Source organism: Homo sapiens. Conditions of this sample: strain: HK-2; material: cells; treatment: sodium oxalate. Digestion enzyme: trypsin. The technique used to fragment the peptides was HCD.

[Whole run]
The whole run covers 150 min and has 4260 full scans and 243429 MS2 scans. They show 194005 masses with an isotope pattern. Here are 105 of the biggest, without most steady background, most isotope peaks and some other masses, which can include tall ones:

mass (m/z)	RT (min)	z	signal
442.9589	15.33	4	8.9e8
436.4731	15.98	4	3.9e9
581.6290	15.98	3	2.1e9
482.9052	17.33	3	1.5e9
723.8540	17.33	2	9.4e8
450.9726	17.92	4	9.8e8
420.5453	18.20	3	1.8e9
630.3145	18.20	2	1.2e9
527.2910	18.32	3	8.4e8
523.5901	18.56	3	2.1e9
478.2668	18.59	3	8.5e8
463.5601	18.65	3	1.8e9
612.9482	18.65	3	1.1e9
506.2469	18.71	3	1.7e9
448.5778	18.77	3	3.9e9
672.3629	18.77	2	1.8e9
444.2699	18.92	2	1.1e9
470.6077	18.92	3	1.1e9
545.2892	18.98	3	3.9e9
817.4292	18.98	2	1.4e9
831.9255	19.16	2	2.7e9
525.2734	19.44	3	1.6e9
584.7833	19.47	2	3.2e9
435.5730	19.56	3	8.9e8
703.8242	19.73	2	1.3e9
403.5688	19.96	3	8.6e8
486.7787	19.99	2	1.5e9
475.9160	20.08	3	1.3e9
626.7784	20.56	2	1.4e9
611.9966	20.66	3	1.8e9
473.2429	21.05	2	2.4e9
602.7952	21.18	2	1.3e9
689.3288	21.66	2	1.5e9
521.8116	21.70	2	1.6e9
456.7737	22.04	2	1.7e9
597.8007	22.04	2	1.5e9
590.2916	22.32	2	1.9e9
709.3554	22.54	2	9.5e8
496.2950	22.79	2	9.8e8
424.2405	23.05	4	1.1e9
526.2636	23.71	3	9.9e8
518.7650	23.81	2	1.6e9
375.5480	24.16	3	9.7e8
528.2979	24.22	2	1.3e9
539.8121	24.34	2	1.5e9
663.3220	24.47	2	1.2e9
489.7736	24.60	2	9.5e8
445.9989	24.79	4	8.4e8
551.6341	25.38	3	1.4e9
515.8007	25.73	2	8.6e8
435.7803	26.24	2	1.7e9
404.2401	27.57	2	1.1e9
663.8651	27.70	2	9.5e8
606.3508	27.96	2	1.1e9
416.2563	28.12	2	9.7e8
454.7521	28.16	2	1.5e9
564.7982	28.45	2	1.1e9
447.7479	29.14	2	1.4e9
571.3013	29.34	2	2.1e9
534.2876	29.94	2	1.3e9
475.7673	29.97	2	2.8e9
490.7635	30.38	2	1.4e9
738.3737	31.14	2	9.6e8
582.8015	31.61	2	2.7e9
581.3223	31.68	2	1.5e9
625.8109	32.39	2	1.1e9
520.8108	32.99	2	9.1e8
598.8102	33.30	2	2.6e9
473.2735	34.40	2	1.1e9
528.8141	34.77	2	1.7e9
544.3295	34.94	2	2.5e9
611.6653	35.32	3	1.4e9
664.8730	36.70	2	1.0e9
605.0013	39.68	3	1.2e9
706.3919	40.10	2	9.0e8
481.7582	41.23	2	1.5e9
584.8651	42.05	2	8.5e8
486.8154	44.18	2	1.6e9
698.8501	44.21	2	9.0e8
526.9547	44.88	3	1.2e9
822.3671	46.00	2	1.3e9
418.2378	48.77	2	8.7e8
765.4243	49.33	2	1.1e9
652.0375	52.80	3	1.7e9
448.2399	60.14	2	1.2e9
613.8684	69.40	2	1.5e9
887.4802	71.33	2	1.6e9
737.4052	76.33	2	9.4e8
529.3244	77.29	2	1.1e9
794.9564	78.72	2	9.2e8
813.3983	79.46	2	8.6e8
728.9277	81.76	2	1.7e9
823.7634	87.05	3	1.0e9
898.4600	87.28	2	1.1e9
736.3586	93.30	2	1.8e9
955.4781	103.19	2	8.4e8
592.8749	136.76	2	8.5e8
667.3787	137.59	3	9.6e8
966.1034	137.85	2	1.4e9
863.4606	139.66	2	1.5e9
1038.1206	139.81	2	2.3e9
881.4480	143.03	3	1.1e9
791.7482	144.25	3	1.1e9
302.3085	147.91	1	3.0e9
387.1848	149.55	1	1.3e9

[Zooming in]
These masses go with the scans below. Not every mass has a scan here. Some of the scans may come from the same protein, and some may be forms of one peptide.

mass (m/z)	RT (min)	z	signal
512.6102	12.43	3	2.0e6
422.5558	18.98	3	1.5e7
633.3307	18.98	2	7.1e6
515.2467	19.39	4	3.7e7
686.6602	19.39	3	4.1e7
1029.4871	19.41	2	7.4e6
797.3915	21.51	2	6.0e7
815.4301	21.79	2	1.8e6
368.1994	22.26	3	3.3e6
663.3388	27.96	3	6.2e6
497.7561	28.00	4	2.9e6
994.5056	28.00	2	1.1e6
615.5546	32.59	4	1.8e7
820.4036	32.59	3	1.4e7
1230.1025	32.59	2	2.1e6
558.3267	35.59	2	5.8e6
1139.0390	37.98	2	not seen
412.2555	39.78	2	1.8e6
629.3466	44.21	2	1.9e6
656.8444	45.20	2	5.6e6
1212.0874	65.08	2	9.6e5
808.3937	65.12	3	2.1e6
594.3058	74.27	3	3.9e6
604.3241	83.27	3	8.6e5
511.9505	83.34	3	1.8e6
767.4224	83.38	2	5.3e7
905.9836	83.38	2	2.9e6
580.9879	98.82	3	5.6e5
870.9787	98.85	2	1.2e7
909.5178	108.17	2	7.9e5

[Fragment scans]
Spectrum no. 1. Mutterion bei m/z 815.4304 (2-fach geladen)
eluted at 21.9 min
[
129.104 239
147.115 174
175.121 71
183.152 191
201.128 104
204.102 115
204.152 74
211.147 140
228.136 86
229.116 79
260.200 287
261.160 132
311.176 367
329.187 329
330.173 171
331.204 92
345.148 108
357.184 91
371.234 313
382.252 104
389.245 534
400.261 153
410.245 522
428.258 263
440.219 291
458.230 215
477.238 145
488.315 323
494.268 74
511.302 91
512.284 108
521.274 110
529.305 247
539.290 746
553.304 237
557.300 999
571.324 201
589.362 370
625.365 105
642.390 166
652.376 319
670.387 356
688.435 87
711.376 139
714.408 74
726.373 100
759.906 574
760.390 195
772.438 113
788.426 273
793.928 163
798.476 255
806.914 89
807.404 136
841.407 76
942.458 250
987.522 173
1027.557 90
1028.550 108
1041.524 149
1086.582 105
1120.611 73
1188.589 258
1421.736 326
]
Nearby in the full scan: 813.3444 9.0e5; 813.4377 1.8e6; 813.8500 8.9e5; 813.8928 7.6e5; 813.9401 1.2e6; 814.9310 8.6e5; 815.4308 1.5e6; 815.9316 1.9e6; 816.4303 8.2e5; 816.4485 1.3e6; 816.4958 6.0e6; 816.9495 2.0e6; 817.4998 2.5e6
Assignments: y1-H2O = 129.104 | y1 = 147.115 | y2 = 261.160 | y4 = 477.238 | y9²⁺ = 494.268 | y7 = 788.426 | precursor-NH3²⁺ = 806.914 | y9 = 987.522
Peptide call: MPSGK[Carbamyl]VAQPTITDNK, probability 0.40
Protein: Filamin-A (FLNA, P21333), if the peptide is right

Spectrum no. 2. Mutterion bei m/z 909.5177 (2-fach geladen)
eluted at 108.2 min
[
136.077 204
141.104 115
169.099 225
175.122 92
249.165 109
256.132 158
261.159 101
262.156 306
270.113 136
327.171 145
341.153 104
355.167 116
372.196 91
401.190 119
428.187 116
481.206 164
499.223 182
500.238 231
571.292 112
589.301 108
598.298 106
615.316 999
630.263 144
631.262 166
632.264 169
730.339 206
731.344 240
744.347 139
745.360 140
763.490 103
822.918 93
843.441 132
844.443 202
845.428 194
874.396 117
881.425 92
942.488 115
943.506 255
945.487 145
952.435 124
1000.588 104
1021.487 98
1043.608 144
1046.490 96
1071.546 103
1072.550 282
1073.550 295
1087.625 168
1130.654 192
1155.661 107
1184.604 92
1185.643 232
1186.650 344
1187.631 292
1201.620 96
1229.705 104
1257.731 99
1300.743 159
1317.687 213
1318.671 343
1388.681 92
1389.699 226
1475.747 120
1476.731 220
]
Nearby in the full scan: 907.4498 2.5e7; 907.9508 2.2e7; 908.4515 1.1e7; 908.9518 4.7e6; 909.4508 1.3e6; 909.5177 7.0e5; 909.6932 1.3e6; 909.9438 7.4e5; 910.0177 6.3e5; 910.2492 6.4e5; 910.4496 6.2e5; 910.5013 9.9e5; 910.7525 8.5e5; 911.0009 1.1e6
Assignments: b4-H2O = 401.190 | b6-H2O = 571.292 | b6 = 589.301 | y9 = 1043.608 | b11 = 1072.550 | b11 13C = 1073.550 | y10 = 1130.654 | y11 = 1229.705 | y12 = 1300.743
Peptide call: SPFSVAVSPSLDLSKIK[Carbamyl], probability 0.20 / SPFSVAVSPSLDLSK[Carbamyl]IK, probability 0.15
Protein: Filamin-A (FLNA, P21333), if the peptide is right

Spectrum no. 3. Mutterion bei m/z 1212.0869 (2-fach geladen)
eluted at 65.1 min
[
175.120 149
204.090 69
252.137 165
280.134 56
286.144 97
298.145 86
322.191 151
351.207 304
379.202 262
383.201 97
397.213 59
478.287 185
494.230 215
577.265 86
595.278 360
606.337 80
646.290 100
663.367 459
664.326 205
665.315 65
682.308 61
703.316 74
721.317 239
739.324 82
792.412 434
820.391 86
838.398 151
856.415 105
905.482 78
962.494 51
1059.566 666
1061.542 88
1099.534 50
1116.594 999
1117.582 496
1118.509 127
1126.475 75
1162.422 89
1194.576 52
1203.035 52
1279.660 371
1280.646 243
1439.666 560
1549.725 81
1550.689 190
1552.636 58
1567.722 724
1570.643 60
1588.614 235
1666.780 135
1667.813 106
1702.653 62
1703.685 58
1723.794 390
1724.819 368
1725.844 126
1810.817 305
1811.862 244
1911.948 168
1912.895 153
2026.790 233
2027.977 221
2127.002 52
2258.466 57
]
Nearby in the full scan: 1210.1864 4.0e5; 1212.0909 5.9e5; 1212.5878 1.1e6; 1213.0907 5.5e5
Assignments: y1 = 175.120 | b3-H2O = 280.134 | internal AVD = 286.144 | b3 = 298.145 | y2 = 322.191 | b4-H2O = 379.202 | b4 = 397.213 | y4 = 478.287 | b5-H2O = 494.230 | b6-H2O = 595.278 | y5 = 606.337 | y6 = 663.367 | b7-H2O = 682.308 | b8-H2O = 739.324 | y7 = 792.412 | b9-H2O = 838.398 | b9 = 856.415 | y8 = 905.482 | y9 = 962.494 | y10 = 1059.566 | y11-NH3 = 1099.534 | y11 = 1116.594 | b11-H2O = 1126.475 | y12 = 1279.660 | y13 = 1439.666 | y14-H2O = 1549.725 | y14-NH3 = 1550.689 | y14 = 1567.722 | y15 = 1666.780 | y16 = 1723.794 | y18 = 1911.948
Peptide call: EPAVDTSGVQC[Carbamidomethyl]YGPGIEGQGVFR, probability 0.99
Protein: Filamin-A (FLNA, P21333)

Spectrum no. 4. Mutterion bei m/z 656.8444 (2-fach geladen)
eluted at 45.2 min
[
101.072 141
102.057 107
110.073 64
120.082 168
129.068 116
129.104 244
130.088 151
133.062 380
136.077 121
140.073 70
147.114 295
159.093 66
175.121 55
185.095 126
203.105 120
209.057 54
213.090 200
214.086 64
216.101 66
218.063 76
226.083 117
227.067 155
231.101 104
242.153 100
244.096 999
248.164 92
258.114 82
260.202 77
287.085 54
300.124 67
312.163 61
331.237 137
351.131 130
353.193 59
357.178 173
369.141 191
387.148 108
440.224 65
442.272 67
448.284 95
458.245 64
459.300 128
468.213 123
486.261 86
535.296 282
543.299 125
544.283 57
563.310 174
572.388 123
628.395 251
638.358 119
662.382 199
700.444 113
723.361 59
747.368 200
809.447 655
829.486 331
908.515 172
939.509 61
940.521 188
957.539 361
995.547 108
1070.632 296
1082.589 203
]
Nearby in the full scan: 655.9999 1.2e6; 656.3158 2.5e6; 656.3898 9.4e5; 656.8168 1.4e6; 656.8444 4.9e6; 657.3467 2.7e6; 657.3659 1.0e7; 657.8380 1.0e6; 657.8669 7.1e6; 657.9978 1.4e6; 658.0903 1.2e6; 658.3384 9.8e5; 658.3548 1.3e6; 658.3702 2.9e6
Assignments: a1 = 102.057 | F immonium = 120.082 | y1-H2O = 129.104 | y1-NH3 = 130.088 | y1 = 147.114 | a2 = 203.105 | b2-H2O = 213.090 | b2 = 231.101 | y2 = 248.164 | b3-H2O = 300.124 | b4-H2O = 387.148 | y4 = 448.284 | y5 = 563.310 | y6 = 662.382 | y7 = 809.447 | y8 = 908.515 | y9 = 995.547 | y10 = 1082.589
Peptide call: ETSSVFVDSLTK, probability 0.99
Protein: Filamin-A (FLNA, P21333)

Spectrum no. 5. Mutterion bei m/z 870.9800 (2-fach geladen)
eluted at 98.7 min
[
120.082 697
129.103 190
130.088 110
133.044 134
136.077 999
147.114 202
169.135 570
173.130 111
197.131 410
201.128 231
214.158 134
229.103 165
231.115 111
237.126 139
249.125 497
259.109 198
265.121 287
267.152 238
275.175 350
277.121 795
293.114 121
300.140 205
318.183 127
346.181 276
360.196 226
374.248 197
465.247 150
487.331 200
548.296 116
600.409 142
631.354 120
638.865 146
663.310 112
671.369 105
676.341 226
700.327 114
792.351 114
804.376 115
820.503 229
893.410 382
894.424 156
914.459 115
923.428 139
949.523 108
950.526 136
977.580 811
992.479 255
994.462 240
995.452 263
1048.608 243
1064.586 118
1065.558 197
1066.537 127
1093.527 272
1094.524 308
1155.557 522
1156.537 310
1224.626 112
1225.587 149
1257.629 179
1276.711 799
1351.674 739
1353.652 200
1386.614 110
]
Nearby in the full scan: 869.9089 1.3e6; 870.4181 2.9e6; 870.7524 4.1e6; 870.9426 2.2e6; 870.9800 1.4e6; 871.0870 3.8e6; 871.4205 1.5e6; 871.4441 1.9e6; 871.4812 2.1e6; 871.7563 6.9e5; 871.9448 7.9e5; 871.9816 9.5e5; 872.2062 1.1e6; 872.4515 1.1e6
Assignments: y1-H2O = 129.103 | y1-NH3 = 130.088 | Y immonium = 136.077 | y1 = 147.114 | a2 = 173.130 | b2 = 201.128 | internal PMA = 300.140 | b3-H2O = 346.181 | b4 = 465.247 | internal PGSYLI = 631.354 | y12²⁺ = 638.865 | y9 = 977.580 | y10 = 1048.608 | y12 = 1276.711
Peptide call: VTYTPMAPGSYLISIK, probability 0.90
Protein: Filamin-A (FLNA, P21333)

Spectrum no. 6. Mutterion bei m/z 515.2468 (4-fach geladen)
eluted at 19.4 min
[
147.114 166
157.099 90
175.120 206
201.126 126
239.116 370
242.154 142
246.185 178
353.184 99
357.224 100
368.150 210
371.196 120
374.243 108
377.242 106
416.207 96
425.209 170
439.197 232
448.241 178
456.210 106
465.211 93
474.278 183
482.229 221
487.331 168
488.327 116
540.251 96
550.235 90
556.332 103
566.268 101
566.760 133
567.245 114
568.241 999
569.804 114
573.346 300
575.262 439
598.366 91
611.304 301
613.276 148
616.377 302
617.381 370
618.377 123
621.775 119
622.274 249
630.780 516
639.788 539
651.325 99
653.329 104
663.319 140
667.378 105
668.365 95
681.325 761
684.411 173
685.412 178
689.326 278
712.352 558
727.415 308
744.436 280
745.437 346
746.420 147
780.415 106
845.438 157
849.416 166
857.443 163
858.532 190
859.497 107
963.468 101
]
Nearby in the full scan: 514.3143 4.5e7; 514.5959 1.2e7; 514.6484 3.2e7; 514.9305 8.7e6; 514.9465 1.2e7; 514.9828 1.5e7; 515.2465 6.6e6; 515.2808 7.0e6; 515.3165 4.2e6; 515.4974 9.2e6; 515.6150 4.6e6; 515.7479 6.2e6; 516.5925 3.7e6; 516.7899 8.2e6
Assignments: y1 = 175.120 | b2 = 239.116 | y6-H2O²⁺ = 416.207 | y6²⁺ = 425.209 | b4 = 439.197 | y3 = 448.241 | y7²⁺ = 482.229 | b5-H2O = 550.235 | y9-H2O²⁺ = 566.268 | y9-NH3²⁺ = 566.760 | b5 = 568.241 | y9²⁺ = 575.262 | y4 = 611.304 | y10-H2O²⁺ = 630.780 | y10²⁺ = 639.788 | a6 = 653.329 | b6-H2O = 663.319 | b6 = 681.325 | y11²⁺ = 689.326 | y5 = 712.352 | y6 = 849.416 | y7 = 963.468
Peptide call: THEAEIVEGENHTYC[Carbamidomethyl]IR, probability 0.99
Protein: Filamin-A (FLNA, P21333)
Another precursor seems to contribute: KKVEAQLQELQVK, 3+, precursor 514.31. Ions: y1 = 147.114 | y2 = 246.185 | y3 = 374.243 | y4 = 487.331 | y5 = 616.377 | b6 = 684.411 | y6 = 744.436

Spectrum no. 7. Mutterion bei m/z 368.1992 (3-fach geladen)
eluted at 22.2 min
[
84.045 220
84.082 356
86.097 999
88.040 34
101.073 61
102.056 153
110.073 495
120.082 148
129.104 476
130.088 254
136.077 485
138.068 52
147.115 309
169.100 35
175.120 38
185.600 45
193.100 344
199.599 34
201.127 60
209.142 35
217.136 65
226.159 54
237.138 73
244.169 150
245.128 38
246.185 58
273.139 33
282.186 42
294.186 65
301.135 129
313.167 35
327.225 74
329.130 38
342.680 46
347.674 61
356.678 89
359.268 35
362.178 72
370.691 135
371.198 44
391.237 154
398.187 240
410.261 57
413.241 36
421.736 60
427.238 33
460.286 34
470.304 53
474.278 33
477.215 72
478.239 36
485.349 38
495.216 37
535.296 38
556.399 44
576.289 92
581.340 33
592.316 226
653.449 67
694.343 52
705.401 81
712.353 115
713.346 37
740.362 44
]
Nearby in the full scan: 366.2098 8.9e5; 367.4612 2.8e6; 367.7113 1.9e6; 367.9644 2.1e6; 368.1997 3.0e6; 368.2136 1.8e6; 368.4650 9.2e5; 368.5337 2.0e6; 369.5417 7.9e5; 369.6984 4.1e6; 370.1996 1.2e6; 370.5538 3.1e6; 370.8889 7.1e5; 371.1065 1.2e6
Assignments: K-NH3 immonium = 84.082 | L/I immonium = 86.097 | H immonium = 110.073 | F immonium = 120.082 | y1-H2O = 129.104 | y1-NH3 = 130.088 | Y immonium = 136.077 | y1 = 147.115 | b3²⁺ = 199.599 | internal YH-CO = 273.139 | y2 = 294.186 | internal YH = 301.135 | b6²⁺ = 313.167 | b7-H2O²⁺ = 347.674 | b7²⁺ = 356.678 | y3 = 391.237 | b3 = 398.187 | y8²⁺ = 421.736 | y5 = 535.296 | y6 = 592.316 | b7-H2O = 694.343 | y7 = 705.401 | b7 = 712.353
Peptide call: PYHIGGSPFK, probability 0.99
Protein: Filamin-A (FLNA, P21333)

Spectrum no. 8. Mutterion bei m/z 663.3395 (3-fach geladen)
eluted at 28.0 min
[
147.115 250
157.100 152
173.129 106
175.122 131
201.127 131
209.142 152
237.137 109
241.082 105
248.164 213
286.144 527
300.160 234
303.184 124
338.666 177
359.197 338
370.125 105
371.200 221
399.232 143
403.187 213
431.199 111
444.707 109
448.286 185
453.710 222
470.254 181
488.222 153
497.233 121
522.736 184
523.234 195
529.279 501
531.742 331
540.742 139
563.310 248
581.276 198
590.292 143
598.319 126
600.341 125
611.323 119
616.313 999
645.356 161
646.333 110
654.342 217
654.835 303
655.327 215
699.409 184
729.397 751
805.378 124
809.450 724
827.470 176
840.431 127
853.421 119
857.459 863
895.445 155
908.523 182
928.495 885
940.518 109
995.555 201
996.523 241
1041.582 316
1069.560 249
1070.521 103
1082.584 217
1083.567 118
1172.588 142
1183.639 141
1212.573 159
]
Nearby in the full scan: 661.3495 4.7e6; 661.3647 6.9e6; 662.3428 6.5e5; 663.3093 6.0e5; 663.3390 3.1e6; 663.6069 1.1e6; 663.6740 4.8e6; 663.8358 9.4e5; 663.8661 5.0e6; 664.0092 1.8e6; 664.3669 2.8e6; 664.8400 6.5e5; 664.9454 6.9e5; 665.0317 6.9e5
Against scan 4, this peptide measures about 675.32 Da heavier. Recurring here: scan 4's y1, y2, y4, y5, y7, y8, y9 and y10.
Assignments: y1 = 147.115 | y2 = 248.164 | b6²⁺ = 338.666 | b7²⁺ = 403.187 | b8-H2O²⁺ = 444.707 | y4 = 448.286 | b8²⁺ = 453.710 | b9-H2O²⁺ = 488.222 | b9²⁺ = 497.233 | b10-H2O²⁺ = 531.742 | b10²⁺ = 540.742 | y5 = 563.310 | b11-H2O²⁺ = 581.276 | y6-NH3 = 645.356 | b15-H2O²⁺ = 805.378 | y7 = 809.450 | y8 = 908.523 | y9 = 995.555 | y10 = 1082.584 | y11 = 1183.639
Peptide call: SNHSLHETSSVFVDSLTK, probability 0.99
Protein: Filamin-A (FLNA, P21333)

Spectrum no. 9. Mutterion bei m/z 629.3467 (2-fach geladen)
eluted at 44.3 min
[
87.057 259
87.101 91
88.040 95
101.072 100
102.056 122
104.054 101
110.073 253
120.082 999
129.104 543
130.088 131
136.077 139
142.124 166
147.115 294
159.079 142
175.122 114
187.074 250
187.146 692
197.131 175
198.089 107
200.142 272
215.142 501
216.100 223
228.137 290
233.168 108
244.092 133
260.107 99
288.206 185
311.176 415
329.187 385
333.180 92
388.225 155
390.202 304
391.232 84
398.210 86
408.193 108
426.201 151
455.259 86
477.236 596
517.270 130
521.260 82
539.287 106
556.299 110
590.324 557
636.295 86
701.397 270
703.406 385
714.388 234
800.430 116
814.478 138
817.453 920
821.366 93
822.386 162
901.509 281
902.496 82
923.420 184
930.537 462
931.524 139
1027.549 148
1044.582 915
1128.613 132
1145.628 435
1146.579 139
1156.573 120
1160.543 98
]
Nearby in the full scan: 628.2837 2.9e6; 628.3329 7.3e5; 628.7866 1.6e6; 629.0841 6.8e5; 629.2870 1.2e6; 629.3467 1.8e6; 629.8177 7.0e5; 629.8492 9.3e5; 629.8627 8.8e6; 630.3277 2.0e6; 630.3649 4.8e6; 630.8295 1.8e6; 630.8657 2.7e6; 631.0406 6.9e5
Assignments: a1 = 102.056 | y1-H2O = 129.104 | y1-NH3 = 130.088 | y1 = 147.115 | a2 = 159.079 | b2 = 187.074 | a3 = 216.100 | b3 = 244.092 | y4 = 388.225 | b5-H2O = 426.201 | y5 = 517.270 | b6-H2O = 539.287 | y7 = 701.397 | y8 = 814.478 | y9 = 901.509
Peptide call: EGGLSLAIEGPSK, probability 0.99
Protein: Filamin-A (FLNA, P21333)

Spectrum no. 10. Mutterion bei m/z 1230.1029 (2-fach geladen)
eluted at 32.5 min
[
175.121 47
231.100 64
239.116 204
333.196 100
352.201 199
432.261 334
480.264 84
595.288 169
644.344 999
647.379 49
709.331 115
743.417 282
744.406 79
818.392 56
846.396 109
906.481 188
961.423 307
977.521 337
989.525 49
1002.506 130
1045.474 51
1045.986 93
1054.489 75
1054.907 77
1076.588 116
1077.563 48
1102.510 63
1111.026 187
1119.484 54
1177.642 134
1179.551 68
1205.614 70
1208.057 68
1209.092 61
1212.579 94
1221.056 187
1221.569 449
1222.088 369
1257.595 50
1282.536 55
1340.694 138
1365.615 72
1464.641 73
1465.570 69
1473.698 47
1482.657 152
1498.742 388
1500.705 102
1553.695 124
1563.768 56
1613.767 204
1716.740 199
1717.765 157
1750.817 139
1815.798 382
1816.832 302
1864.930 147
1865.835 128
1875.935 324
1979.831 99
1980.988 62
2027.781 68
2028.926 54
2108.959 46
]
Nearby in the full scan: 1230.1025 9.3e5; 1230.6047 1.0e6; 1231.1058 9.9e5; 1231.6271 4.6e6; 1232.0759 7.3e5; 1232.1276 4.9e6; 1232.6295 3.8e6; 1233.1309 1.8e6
Assignments: y1 = 175.121 | b2 = 239.116 | y3 = 333.196 | b3 = 352.201 | y4 = 432.261 | b4 = 480.264 | b5 = 595.288 | y6 = 644.344 | b6 = 709.331 | y7 = 743.417 | a7 = 818.392 | b7 = 846.396 | y8 = 906.481 | b8 = 961.423 | y9 = 977.521 | y19-H2O²⁺ = 1045.474 | y19-NH3²⁺ = 1045.986 | y19²⁺ = 1054.489 | y10 = 1076.588 | y20-NH3²⁺ = 1102.510 | y20²⁺ = 1111.026 | b10 = 1119.484 | y11 = 1177.642 | y21²⁺ = 1179.551 | precursor-H2O²⁺ = 1221.056 | precursor-NH3²⁺ = 1221.569 | b11 = 1282.536 | y12 = 1340.694 | b12-H2O = 1365.615 | b13-H2O = 1464.641 | b13 = 1482.657 | y14 = 1498.742 | b14 = 1553.695 | y15 = 1613.767 | b15 = 1716.740 | y16 = 1750.817 | b16 = 1815.798 | y17 = 1864.930 | b19-H2O = 2108.959
Peptide call: THIQDNHDGTYTVAYVPDVTGR, probability 0.99
Protein: Filamin-A (FLNA, P21333)

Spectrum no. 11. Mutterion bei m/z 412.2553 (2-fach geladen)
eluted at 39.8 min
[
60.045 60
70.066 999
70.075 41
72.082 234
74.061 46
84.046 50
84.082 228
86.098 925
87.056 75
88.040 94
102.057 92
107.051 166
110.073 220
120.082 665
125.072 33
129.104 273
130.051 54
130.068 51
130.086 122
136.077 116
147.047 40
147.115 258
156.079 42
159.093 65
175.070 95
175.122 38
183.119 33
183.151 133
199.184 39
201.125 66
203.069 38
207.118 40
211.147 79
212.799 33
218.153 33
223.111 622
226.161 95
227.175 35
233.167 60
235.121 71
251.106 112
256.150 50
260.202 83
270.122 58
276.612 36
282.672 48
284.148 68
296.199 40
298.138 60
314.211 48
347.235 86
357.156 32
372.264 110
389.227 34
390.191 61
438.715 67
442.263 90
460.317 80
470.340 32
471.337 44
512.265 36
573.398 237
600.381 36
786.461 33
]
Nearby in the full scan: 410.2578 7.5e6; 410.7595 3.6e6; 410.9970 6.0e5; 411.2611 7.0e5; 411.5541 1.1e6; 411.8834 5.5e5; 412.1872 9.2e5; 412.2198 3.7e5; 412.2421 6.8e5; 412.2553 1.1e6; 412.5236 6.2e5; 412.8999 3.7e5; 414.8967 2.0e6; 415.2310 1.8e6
Assignments: a1 = 60.045 | K-NH3 immonium = 84.082 | L/I immonium = 86.098 | y1-H2O = 129.104 | y1-NH3 = 130.086 | Y immonium = 136.077 | y1 = 147.115 | a2 = 223.111 | b2 = 251.106 | y2 = 260.202 | internal LIS-H2O = 296.199 | internal LIS = 314.211 | y3 = 347.235 | y4 = 460.317 | y5 = 573.398
Peptide call: SYLISIK, probability 0.98
Protein: Filamin-A (FLNA, P21333)

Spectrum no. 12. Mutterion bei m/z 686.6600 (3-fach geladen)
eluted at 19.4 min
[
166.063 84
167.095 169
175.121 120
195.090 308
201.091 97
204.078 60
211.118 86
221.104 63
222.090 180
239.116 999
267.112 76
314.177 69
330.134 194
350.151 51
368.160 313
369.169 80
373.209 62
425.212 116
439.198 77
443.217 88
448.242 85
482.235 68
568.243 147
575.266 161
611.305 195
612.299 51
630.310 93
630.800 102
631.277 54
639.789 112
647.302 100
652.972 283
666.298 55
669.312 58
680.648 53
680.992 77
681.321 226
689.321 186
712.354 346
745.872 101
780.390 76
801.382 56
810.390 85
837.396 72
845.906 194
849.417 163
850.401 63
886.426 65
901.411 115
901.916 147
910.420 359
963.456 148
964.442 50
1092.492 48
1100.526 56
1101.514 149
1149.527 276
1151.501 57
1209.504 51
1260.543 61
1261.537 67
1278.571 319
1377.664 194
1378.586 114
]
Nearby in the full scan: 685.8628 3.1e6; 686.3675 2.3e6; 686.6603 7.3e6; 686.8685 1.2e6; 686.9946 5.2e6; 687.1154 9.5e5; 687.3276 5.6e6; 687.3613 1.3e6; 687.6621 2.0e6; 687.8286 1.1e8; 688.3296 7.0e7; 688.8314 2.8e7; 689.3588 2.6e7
The same neutral mass as scan 6, at another charge and at about the same time. Shared peaks include scan 6's y5, y6, y6²⁺, y7, y7²⁺, y9²⁺, y10²⁺ and y11²⁺.
Assignments: y1 = 175.121 | internal EA = 201.091 | a2 = 211.118 | b2-H2O = 221.104 | b2 = 239.116 | internal HE = 267.112 | internal AEI = 314.177 | internal EAE = 330.134 | b3-H2O = 350.151 | b3 = 368.160 | y6²⁺ = 425.212 | b4 = 439.198 | internal EAEI = 443.217 | y3 = 448.242 | y7²⁺ = 482.235 | b5 = 568.243 | y9²⁺ = 575.266 | y4 = 611.305 | y10-NH3²⁺ = 631.277 | y10²⁺ = 639.789 | y16³⁺ = 652.972 | precursor-H2O³⁺ = 680.648 | precursor-NH3³⁺ = 680.992 | b6 = 681.321 | y11²⁺ = 689.321 | y5 = 712.354 | y12²⁺ = 745.872 | b7 = 780.390 | y13-H2O²⁺ = 801.382 | y13²⁺ = 810.390 | y14-NH3²⁺ = 837.396 | y14²⁺ = 845.906 | y6 = 849.417 | y15-H2O²⁺ = 901.411 | y15-NH3²⁺ = 901.916 | y15²⁺ = 910.420 | y7 = 963.456 | y8 = 1092.492 | y9 = 1149.527 | y10-H2O = 1260.543 | y10-NH3 = 1261.537 | y10 = 1278.571
Peptide call: THEAEIVEGENHTYC[Carbamidomethyl]IR, probability 0.99
Protein: Filamin-A (FLNA, P21333)

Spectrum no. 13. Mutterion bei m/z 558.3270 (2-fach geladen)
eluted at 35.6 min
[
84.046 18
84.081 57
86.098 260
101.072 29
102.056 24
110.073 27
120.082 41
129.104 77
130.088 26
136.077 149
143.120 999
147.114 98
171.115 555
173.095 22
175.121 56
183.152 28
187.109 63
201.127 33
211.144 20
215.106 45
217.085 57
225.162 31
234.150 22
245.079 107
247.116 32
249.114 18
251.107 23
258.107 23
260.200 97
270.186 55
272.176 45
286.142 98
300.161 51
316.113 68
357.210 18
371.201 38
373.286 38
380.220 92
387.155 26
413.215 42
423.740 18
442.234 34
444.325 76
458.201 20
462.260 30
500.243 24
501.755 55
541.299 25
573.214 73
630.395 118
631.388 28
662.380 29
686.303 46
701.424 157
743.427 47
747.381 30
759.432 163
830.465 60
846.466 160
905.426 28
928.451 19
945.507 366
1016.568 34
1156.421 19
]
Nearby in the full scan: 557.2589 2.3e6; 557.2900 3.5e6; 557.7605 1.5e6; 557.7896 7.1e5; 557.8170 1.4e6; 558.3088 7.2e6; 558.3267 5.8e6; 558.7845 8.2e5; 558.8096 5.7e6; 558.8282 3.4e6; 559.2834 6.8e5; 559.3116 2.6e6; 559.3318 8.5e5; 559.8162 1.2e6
Assignments: K-NH3 immonium = 84.081 | L/I immonium = 86.098 | y1-H2O = 129.104 | y1-NH3 = 130.088 | a2 = 143.120 | y1 = 147.114 | b2 = 171.115 | internal VS = 187.109 | internal SL = 201.127 | y2 = 234.150 | b3 = 270.186 | y7²⁺ = 380.220 | y8²⁺ = 423.740 | y4 = 462.260 | b6 = 541.299 | y6 = 662.380 | y7 = 759.432 | y8 = 846.466 | y10 = 1016.568
Peptide call: VAVSPSLDLSK, probability 0.99
Protein: Filamin-A (FLNA, P21333)

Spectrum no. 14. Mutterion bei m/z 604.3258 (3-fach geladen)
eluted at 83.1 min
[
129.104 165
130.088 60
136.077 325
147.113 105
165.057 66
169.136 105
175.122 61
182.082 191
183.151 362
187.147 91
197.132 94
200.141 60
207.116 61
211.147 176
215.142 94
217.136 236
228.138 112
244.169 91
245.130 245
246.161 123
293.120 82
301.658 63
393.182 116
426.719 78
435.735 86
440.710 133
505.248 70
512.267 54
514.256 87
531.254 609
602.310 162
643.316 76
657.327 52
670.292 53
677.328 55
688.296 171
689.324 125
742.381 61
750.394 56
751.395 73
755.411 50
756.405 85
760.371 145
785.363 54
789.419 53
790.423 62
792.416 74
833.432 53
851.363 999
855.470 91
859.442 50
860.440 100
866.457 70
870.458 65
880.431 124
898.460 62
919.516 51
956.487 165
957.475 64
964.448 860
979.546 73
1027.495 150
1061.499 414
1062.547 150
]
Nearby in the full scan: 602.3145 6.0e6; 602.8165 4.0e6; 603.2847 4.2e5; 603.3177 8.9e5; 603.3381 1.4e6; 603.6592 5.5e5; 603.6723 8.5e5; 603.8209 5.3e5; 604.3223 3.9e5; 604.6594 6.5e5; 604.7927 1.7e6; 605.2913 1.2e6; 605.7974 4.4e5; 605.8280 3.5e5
Assignments: y1 = 175.122 | a2 = 183.151 | b2 = 211.147 | y2 = 246.161 | y6²⁺ = 301.658 | y5 = 505.248 | b6 = 657.327 | y7 = 689.324 | b7 = 756.405 | y8 = 760.371 | b8 = 855.470 | y9 = 859.442 | y10 = 956.487
Peptide call: IPDSPFVVPVASPSGDAR, probability 0.90
Protein: Filamin-A (FLNA, P21333)

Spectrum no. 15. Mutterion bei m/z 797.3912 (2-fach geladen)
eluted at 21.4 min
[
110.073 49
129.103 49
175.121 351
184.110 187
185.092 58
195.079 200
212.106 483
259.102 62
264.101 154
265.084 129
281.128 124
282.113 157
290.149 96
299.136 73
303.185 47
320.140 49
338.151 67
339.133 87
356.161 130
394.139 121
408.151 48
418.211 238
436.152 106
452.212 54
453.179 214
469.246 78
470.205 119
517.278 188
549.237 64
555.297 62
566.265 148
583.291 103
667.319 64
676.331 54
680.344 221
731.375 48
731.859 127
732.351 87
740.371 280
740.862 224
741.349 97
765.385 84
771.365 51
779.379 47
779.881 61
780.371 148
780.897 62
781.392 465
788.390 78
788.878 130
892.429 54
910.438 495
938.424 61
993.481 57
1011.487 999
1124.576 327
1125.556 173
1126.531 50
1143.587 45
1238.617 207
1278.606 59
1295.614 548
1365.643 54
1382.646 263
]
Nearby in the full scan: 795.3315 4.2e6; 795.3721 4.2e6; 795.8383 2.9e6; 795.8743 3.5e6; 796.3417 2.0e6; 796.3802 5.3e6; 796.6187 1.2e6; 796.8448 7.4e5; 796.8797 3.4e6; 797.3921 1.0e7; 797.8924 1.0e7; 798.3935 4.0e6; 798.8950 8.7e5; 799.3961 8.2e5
Assignments: y1 = 175.121 | a2 = 184.110 | b2-NH3 = 195.079 | b2 = 212.106 | b3-H2O = 281.128 | b3-NH3 = 282.113 | y2 = 290.149 | b3 = 299.136 | b4-H2O = 338.151 | b4-NH3 = 339.133 | b4 = 356.161 | y3 = 418.211 | b5-NH3 = 453.179 | internal PSGNL = 469.246 | b5 = 470.205 | y4 = 517.278 | a6 = 555.297 | b6-NH3 = 566.265 | b6 = 583.291 | b7-NH3 = 667.319 | y5 = 680.344 | y13-NH3²⁺ = 731.859 | y13²⁺ = 740.371 | y6 = 781.392 | precursor-H2O²⁺ = 788.390 | precursor-NH3²⁺ = 788.878 | y7-H2O = 892.429 | y7 = 910.438 | y8-H2O = 993.481 | y8 = 1011.487 | y9 = 1124.576 | y10 = 1238.617 | y11-NH3 = 1278.606 | y12-NH3 = 1365.643
Peptide call: NPSGNLTETYVQDR, probability 0.99
Protein: Filamin-A (FLNA, P21333)

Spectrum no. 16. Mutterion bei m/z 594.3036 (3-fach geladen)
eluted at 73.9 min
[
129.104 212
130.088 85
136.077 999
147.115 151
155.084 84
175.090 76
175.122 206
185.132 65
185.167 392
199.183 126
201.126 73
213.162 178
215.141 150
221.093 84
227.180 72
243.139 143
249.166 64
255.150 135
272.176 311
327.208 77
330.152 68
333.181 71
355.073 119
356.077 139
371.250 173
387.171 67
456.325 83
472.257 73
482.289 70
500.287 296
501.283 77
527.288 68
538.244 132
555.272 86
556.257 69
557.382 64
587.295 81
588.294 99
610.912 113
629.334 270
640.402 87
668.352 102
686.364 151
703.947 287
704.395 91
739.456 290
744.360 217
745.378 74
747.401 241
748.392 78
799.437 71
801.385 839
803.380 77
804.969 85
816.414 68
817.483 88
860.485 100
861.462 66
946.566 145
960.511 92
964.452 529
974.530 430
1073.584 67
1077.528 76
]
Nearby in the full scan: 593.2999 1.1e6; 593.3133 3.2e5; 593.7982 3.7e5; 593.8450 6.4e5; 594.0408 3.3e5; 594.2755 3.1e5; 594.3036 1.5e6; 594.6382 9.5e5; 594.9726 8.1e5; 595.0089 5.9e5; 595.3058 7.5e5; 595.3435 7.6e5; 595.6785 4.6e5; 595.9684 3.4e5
Assignments: Y immonium = 136.077 | b2 = 155.084 | y1 = 175.122 | internal VL-CO = 185.167 | internal SI = 201.126 | internal VL = 213.162 | internal YG = 221.093 | y2-NH3 = 255.150 | y2 = 272.176 | y3 = 371.250 | b4-H2O = 387.171 | y4 = 500.287 | b6-H2O = 587.295 | y5 = 629.334 | b7-H2O = 686.364 | y6 = 744.360 | y7 = 801.385 | y8 = 964.452 | y9 = 1077.528
Peptide call: GPYSISVLYGDEEVPR, probability 0.99
Protein: Filamin-A (FLNA, P21333)

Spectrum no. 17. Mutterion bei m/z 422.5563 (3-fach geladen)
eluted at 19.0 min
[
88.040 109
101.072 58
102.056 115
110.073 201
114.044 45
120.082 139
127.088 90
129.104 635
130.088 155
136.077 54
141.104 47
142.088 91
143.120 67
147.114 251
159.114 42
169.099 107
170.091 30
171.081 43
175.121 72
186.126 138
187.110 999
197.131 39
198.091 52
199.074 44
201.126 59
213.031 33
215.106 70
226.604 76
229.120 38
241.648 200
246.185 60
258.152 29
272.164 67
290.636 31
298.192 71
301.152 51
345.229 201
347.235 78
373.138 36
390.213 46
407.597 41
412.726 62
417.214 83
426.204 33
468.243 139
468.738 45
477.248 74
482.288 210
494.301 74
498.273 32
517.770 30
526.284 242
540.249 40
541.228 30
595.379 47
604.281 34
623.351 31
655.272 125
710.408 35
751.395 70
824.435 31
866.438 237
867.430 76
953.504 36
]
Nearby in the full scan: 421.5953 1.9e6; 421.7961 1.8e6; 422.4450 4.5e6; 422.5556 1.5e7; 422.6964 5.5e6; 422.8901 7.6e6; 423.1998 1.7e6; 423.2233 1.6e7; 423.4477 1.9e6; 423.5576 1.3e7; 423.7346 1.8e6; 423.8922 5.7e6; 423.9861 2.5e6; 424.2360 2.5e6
Assignments: a1 = 88.040 | Q immonium = 101.072 | E immonium = 102.056 | F immonium = 120.082 | y1-H2O = 129.104 | y1-NH3 = 130.088 | y1 = 147.114 | a2 = 187.110 | b2 = 215.106 | y2 = 246.185 | y3 = 347.235 | internal DQE = 373.138 | y4 = 494.301 | y9-NH3²⁺ = 517.770 | y9²⁺ = 526.284 | y5 = 623.351 | y7 = 866.438
Peptide call: DVGKDQEFTVK, probability 0.99
Protein: Filamin-A (FLNA, P21333)

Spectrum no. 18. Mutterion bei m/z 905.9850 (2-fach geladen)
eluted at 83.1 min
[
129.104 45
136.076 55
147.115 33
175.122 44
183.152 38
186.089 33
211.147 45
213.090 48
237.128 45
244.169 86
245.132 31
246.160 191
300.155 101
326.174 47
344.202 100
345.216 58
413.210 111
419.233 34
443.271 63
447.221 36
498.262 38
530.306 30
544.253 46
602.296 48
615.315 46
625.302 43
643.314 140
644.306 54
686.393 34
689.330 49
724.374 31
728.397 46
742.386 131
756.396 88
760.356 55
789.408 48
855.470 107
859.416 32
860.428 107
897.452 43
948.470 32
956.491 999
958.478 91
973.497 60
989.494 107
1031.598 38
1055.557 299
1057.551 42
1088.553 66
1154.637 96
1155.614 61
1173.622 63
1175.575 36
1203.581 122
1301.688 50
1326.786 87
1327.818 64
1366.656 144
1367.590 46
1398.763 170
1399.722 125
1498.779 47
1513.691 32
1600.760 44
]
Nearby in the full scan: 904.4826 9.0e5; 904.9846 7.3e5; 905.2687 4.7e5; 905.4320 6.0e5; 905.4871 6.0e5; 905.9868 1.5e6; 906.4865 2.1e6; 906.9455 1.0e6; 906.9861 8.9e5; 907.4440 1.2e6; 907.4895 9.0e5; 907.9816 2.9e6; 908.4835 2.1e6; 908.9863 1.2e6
The same neutral mass as scan 14, at another charge and at about the same time. Shared peaks include that scan's b2, b7, b8, y1, y2, y7, y8 and y10.
Assignments: y1 = 175.122 | a2 = 183.152 | b2 = 211.147 | internal PD = 213.090 | internal PF = 245.132 | y2 = 246.160 | b3 = 326.174 | internal PFV = 344.202 | b4 = 413.210 | internal PFVV = 443.271 | y6 = 602.296 | internal PDSPFV = 643.314 | y7 = 689.330 | b7 = 756.396 | y8 = 760.356 | b8 = 855.470 | precursor-NH3²⁺ = 897.452 | y10 = 956.491 | y11 = 1055.557 | y12 = 1154.637 | y13 = 1301.688 | y14 = 1398.763
Peptide call: IPDSPFVVPVASPSGDAR, probability 0.99
Protein: Filamin-A (FLNA, P21333)

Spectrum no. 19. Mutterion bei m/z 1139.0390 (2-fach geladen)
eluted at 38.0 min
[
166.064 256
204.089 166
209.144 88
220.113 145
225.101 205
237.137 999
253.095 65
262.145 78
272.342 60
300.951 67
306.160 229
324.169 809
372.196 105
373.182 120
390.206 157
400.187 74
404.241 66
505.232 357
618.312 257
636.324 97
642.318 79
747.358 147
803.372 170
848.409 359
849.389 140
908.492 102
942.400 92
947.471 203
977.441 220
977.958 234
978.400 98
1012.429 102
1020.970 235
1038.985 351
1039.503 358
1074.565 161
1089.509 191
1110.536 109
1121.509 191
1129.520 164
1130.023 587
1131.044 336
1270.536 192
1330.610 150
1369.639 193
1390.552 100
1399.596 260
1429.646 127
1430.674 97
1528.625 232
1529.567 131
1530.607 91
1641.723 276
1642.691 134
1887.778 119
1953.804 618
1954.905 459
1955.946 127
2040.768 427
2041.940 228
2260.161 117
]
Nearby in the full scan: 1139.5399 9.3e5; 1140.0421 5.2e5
Assignments: a2 = 209.144 | internal HS = 225.101 | b2 = 237.137 | b3-H2O = 306.160 | b3 = 324.169 | y3 = 390.206 | y4 = 505.232 | y5 = 618.312 | y6 = 747.358 | y7 = 848.409 | y8 = 947.471 | y17²⁺ = 977.441 | y18-NH3²⁺ = 1012.429 | y18²⁺ = 1020.970 | y9 = 1110.536 | precursor-H2O²⁺ = 1130.023 | y11 = 1399.596 | b13 = 1429.646 | y12 = 1528.625 | y13 = 1641.723
Peptide call: VHSPSGALEEC[Carbamidomethyl]YVTEIDQDK, probability 0.99
Protein: Filamin-A (FLNA, P21333)

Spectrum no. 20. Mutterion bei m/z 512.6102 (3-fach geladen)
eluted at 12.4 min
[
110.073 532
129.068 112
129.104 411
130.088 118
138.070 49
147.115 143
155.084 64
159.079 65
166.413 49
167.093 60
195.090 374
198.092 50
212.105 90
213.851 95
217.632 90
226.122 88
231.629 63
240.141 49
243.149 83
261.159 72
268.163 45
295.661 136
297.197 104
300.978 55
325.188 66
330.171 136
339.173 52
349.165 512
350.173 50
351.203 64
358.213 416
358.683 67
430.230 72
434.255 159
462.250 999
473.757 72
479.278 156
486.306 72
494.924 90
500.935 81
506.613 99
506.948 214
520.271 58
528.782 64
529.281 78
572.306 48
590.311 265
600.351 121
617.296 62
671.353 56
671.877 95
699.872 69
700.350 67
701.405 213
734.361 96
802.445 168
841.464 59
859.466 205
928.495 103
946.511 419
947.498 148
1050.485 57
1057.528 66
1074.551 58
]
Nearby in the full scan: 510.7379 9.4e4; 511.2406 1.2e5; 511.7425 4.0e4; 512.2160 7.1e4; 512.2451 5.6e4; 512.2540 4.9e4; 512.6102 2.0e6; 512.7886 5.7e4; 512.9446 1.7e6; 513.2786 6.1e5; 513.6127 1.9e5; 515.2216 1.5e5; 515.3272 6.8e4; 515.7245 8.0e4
Assignments: H immonium = 110.073 | y1-H2O = 129.104 | y1-NH3 = 130.088 | y1 = 147.115 | internal GP = 155.084 | internal GT = 159.079 | a2 = 167.093 | b2 = 195.090 | internal PN = 212.105 | b5²⁺ = 231.629 | y2-H2O = 243.149 | y2 = 261.159 | b6²⁺ = 295.661 | internal GPGI = 325.188 | b7-H2O²⁺ = 330.171 | b7²⁺ = 339.173 | b4 = 349.165 | y6²⁺ = 351.203 | y3 = 358.213 | b8-H2O²⁺ = 358.683 | y8²⁺ = 430.230 | a5 = 434.255 | b5 = 462.250 | y9²⁺ = 473.757 | y4 = 486.306 | precursor-H2O³⁺ = 506.613 | y10-H2O²⁺ = 528.782 | y10-NH3²⁺ = 529.281 | b6-H2O = 572.306 | b6 = 590.311 | y5 = 600.351 | y13²⁺ = 671.353 | y14²⁺ = 699.872 | y6 = 701.405 | b8 = 734.361 | y7 = 802.445 | y8-H2O = 841.464 | y8 = 859.466 | y9-H2O = 928.495 | y9 = 946.511 | b11 = 1050.485 | y10-NH3 = 1057.528 | y10 = 1074.551
Peptide call: HGPGIQSGTTNKPNK, probability 0.99
Protein: Filamin-A (FLNA, P21333)

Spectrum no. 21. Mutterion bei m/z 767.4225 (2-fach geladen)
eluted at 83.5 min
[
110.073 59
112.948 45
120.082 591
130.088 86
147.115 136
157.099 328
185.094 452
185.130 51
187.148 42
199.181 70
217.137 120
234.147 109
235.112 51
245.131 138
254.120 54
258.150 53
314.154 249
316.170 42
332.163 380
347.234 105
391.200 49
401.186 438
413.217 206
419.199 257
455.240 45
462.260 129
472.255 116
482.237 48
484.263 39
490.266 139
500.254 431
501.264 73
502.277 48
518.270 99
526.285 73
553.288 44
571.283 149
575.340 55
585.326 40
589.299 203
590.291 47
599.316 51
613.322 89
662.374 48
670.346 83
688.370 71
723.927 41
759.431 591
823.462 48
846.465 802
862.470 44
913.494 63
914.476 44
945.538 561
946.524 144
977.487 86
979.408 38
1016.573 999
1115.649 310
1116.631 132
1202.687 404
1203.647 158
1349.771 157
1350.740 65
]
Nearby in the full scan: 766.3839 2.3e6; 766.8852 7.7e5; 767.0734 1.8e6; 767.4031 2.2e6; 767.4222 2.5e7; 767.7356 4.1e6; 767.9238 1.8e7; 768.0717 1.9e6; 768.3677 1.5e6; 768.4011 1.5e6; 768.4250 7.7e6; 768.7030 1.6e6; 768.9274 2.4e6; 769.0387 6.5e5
Against scan 13, this peptide measures about 418.19 Da heavier. The peaks in common include that scan's y1, y2, y4, y6, y7, y8 and y10. Moved by the same mass: scan 13's b2 to 589.299 (b6 here), b3 to 688.370 (b7 here).
Assignments: F immonium = 120.082 | y1-NH3 = 130.088 | y1 = 147.115 | a2 = 157.099 | b2 = 185.094 | internal PF-CO = 217.137 | y2 = 234.147 | internal FS = 235.112 | internal PF = 245.131 | b3-H2O = 314.154 | b3 = 332.163 | y3 = 347.234 | a4 = 391.200 | b4-H2O = 401.186 | b4 = 419.199 | y4 = 462.260 | b5-H2O = 500.254 | b5 = 518.270 | b6-H2O = 571.283 | y5 = 575.340 | b6 = 589.299 | internal PSLDLS = 613.322 | y6 = 662.374 | b7 = 688.370 | y7 = 759.431 | y8 = 846.465 | y9 = 945.538 | y10 = 1016.573 | y11 = 1115.649 | y12 = 1202.687 | y13 = 1349.771
Peptide call: SPFSVAVSPSLDLSK, probability 0.99
Protein: Filamin-A (FLNA, P21333)

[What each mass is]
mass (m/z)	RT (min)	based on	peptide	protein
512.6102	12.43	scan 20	HGPGIQSGTTNKPNK	FLNA
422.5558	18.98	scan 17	DVGKDQEFTVK	FLNA
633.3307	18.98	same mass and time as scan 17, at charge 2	DVGKDQEFTVK	FLNA
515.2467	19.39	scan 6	THEAEIVEGENHTYC[Carbamidomethyl]IR	FLNA
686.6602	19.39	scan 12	THEAEIVEGENHTYC[Carbamidomethyl]IR	FLNA
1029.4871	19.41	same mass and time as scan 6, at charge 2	THEAEIVEGENHTYC[Carbamidomethyl]IR	FLNA
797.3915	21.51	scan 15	NPSGNLTETYVQDR	FLNA
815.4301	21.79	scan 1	MPSGK[Carbamyl]VAQPTITDNK (only a guess)	FLNA, if the peptide is right
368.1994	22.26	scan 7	PYHIGGSPFK	FLNA
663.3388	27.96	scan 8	SNHSLHETSSVFVDSLTK	FLNA
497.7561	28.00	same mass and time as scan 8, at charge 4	SNHSLHETSSVFVDSLTK	FLNA
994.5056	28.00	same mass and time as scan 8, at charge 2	SNHSLHETSSVFVDSLTK	FLNA
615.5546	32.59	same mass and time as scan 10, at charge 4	THIQDNHDGTYTVAYVPDVTGR	FLNA
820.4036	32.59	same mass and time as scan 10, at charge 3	THIQDNHDGTYTVAYVPDVTGR	FLNA
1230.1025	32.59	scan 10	THIQDNHDGTYTVAYVPDVTGR	FLNA
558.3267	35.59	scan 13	VAVSPSLDLSK	FLNA
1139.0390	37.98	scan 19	VHSPSGALEEC[Carbamidomethyl]YVTEIDQDK	FLNA
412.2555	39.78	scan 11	SYLISIK	FLNA
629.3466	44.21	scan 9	EGGLSLAIEGPSK	FLNA
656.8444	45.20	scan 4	ETSSVFVDSLTK	FLNA
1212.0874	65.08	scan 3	EPAVDTSGVQC[Carbamidomethyl]YGPGIEGQGVFR	FLNA
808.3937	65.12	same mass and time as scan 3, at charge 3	EPAVDTSGVQC[Carbamidomethyl]YGPGIEGQGVFR	FLNA
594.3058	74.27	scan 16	GPYSISVLYGDEEVPR	FLNA
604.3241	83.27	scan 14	IPDSPFVVPVASPSGDAR	FLNA
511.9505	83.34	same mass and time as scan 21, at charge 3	SPFSVAVSPSLDLSK	FLNA
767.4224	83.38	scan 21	SPFSVAVSPSLDLSK	FLNA
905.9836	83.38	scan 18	IPDSPFVVPVASPSGDAR	FLNA
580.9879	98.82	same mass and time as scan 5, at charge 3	VTYTPMAPGSYLISIK	FLNA
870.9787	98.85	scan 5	VTYTPMAPGSYLISIK	FLNA
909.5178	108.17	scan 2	SPFSVAVSPSLDLSKIK[Carbamyl] (only a guess)	FLNA, if the peptide is right

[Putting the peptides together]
- Scans 3, 4, 5, 6, 7, 8, 9, 10, 11, 12, 13, 14, 15, 16, 17, 18, 19, 20 and 21: 17 peptides of Filamin-A (FLNA, P21333). These scans cover residues 959-973, 984-994, 1250-1272, 1299-1312, 1361-1375, 1517-1532, 1594-1615, 1895-1907, 2185-2201, 2316-2333, 2368-2387, 2485-2500, 2504-2513 and 2523-2540 of its 2647 residues. Scans 1 and 2 may belong here too.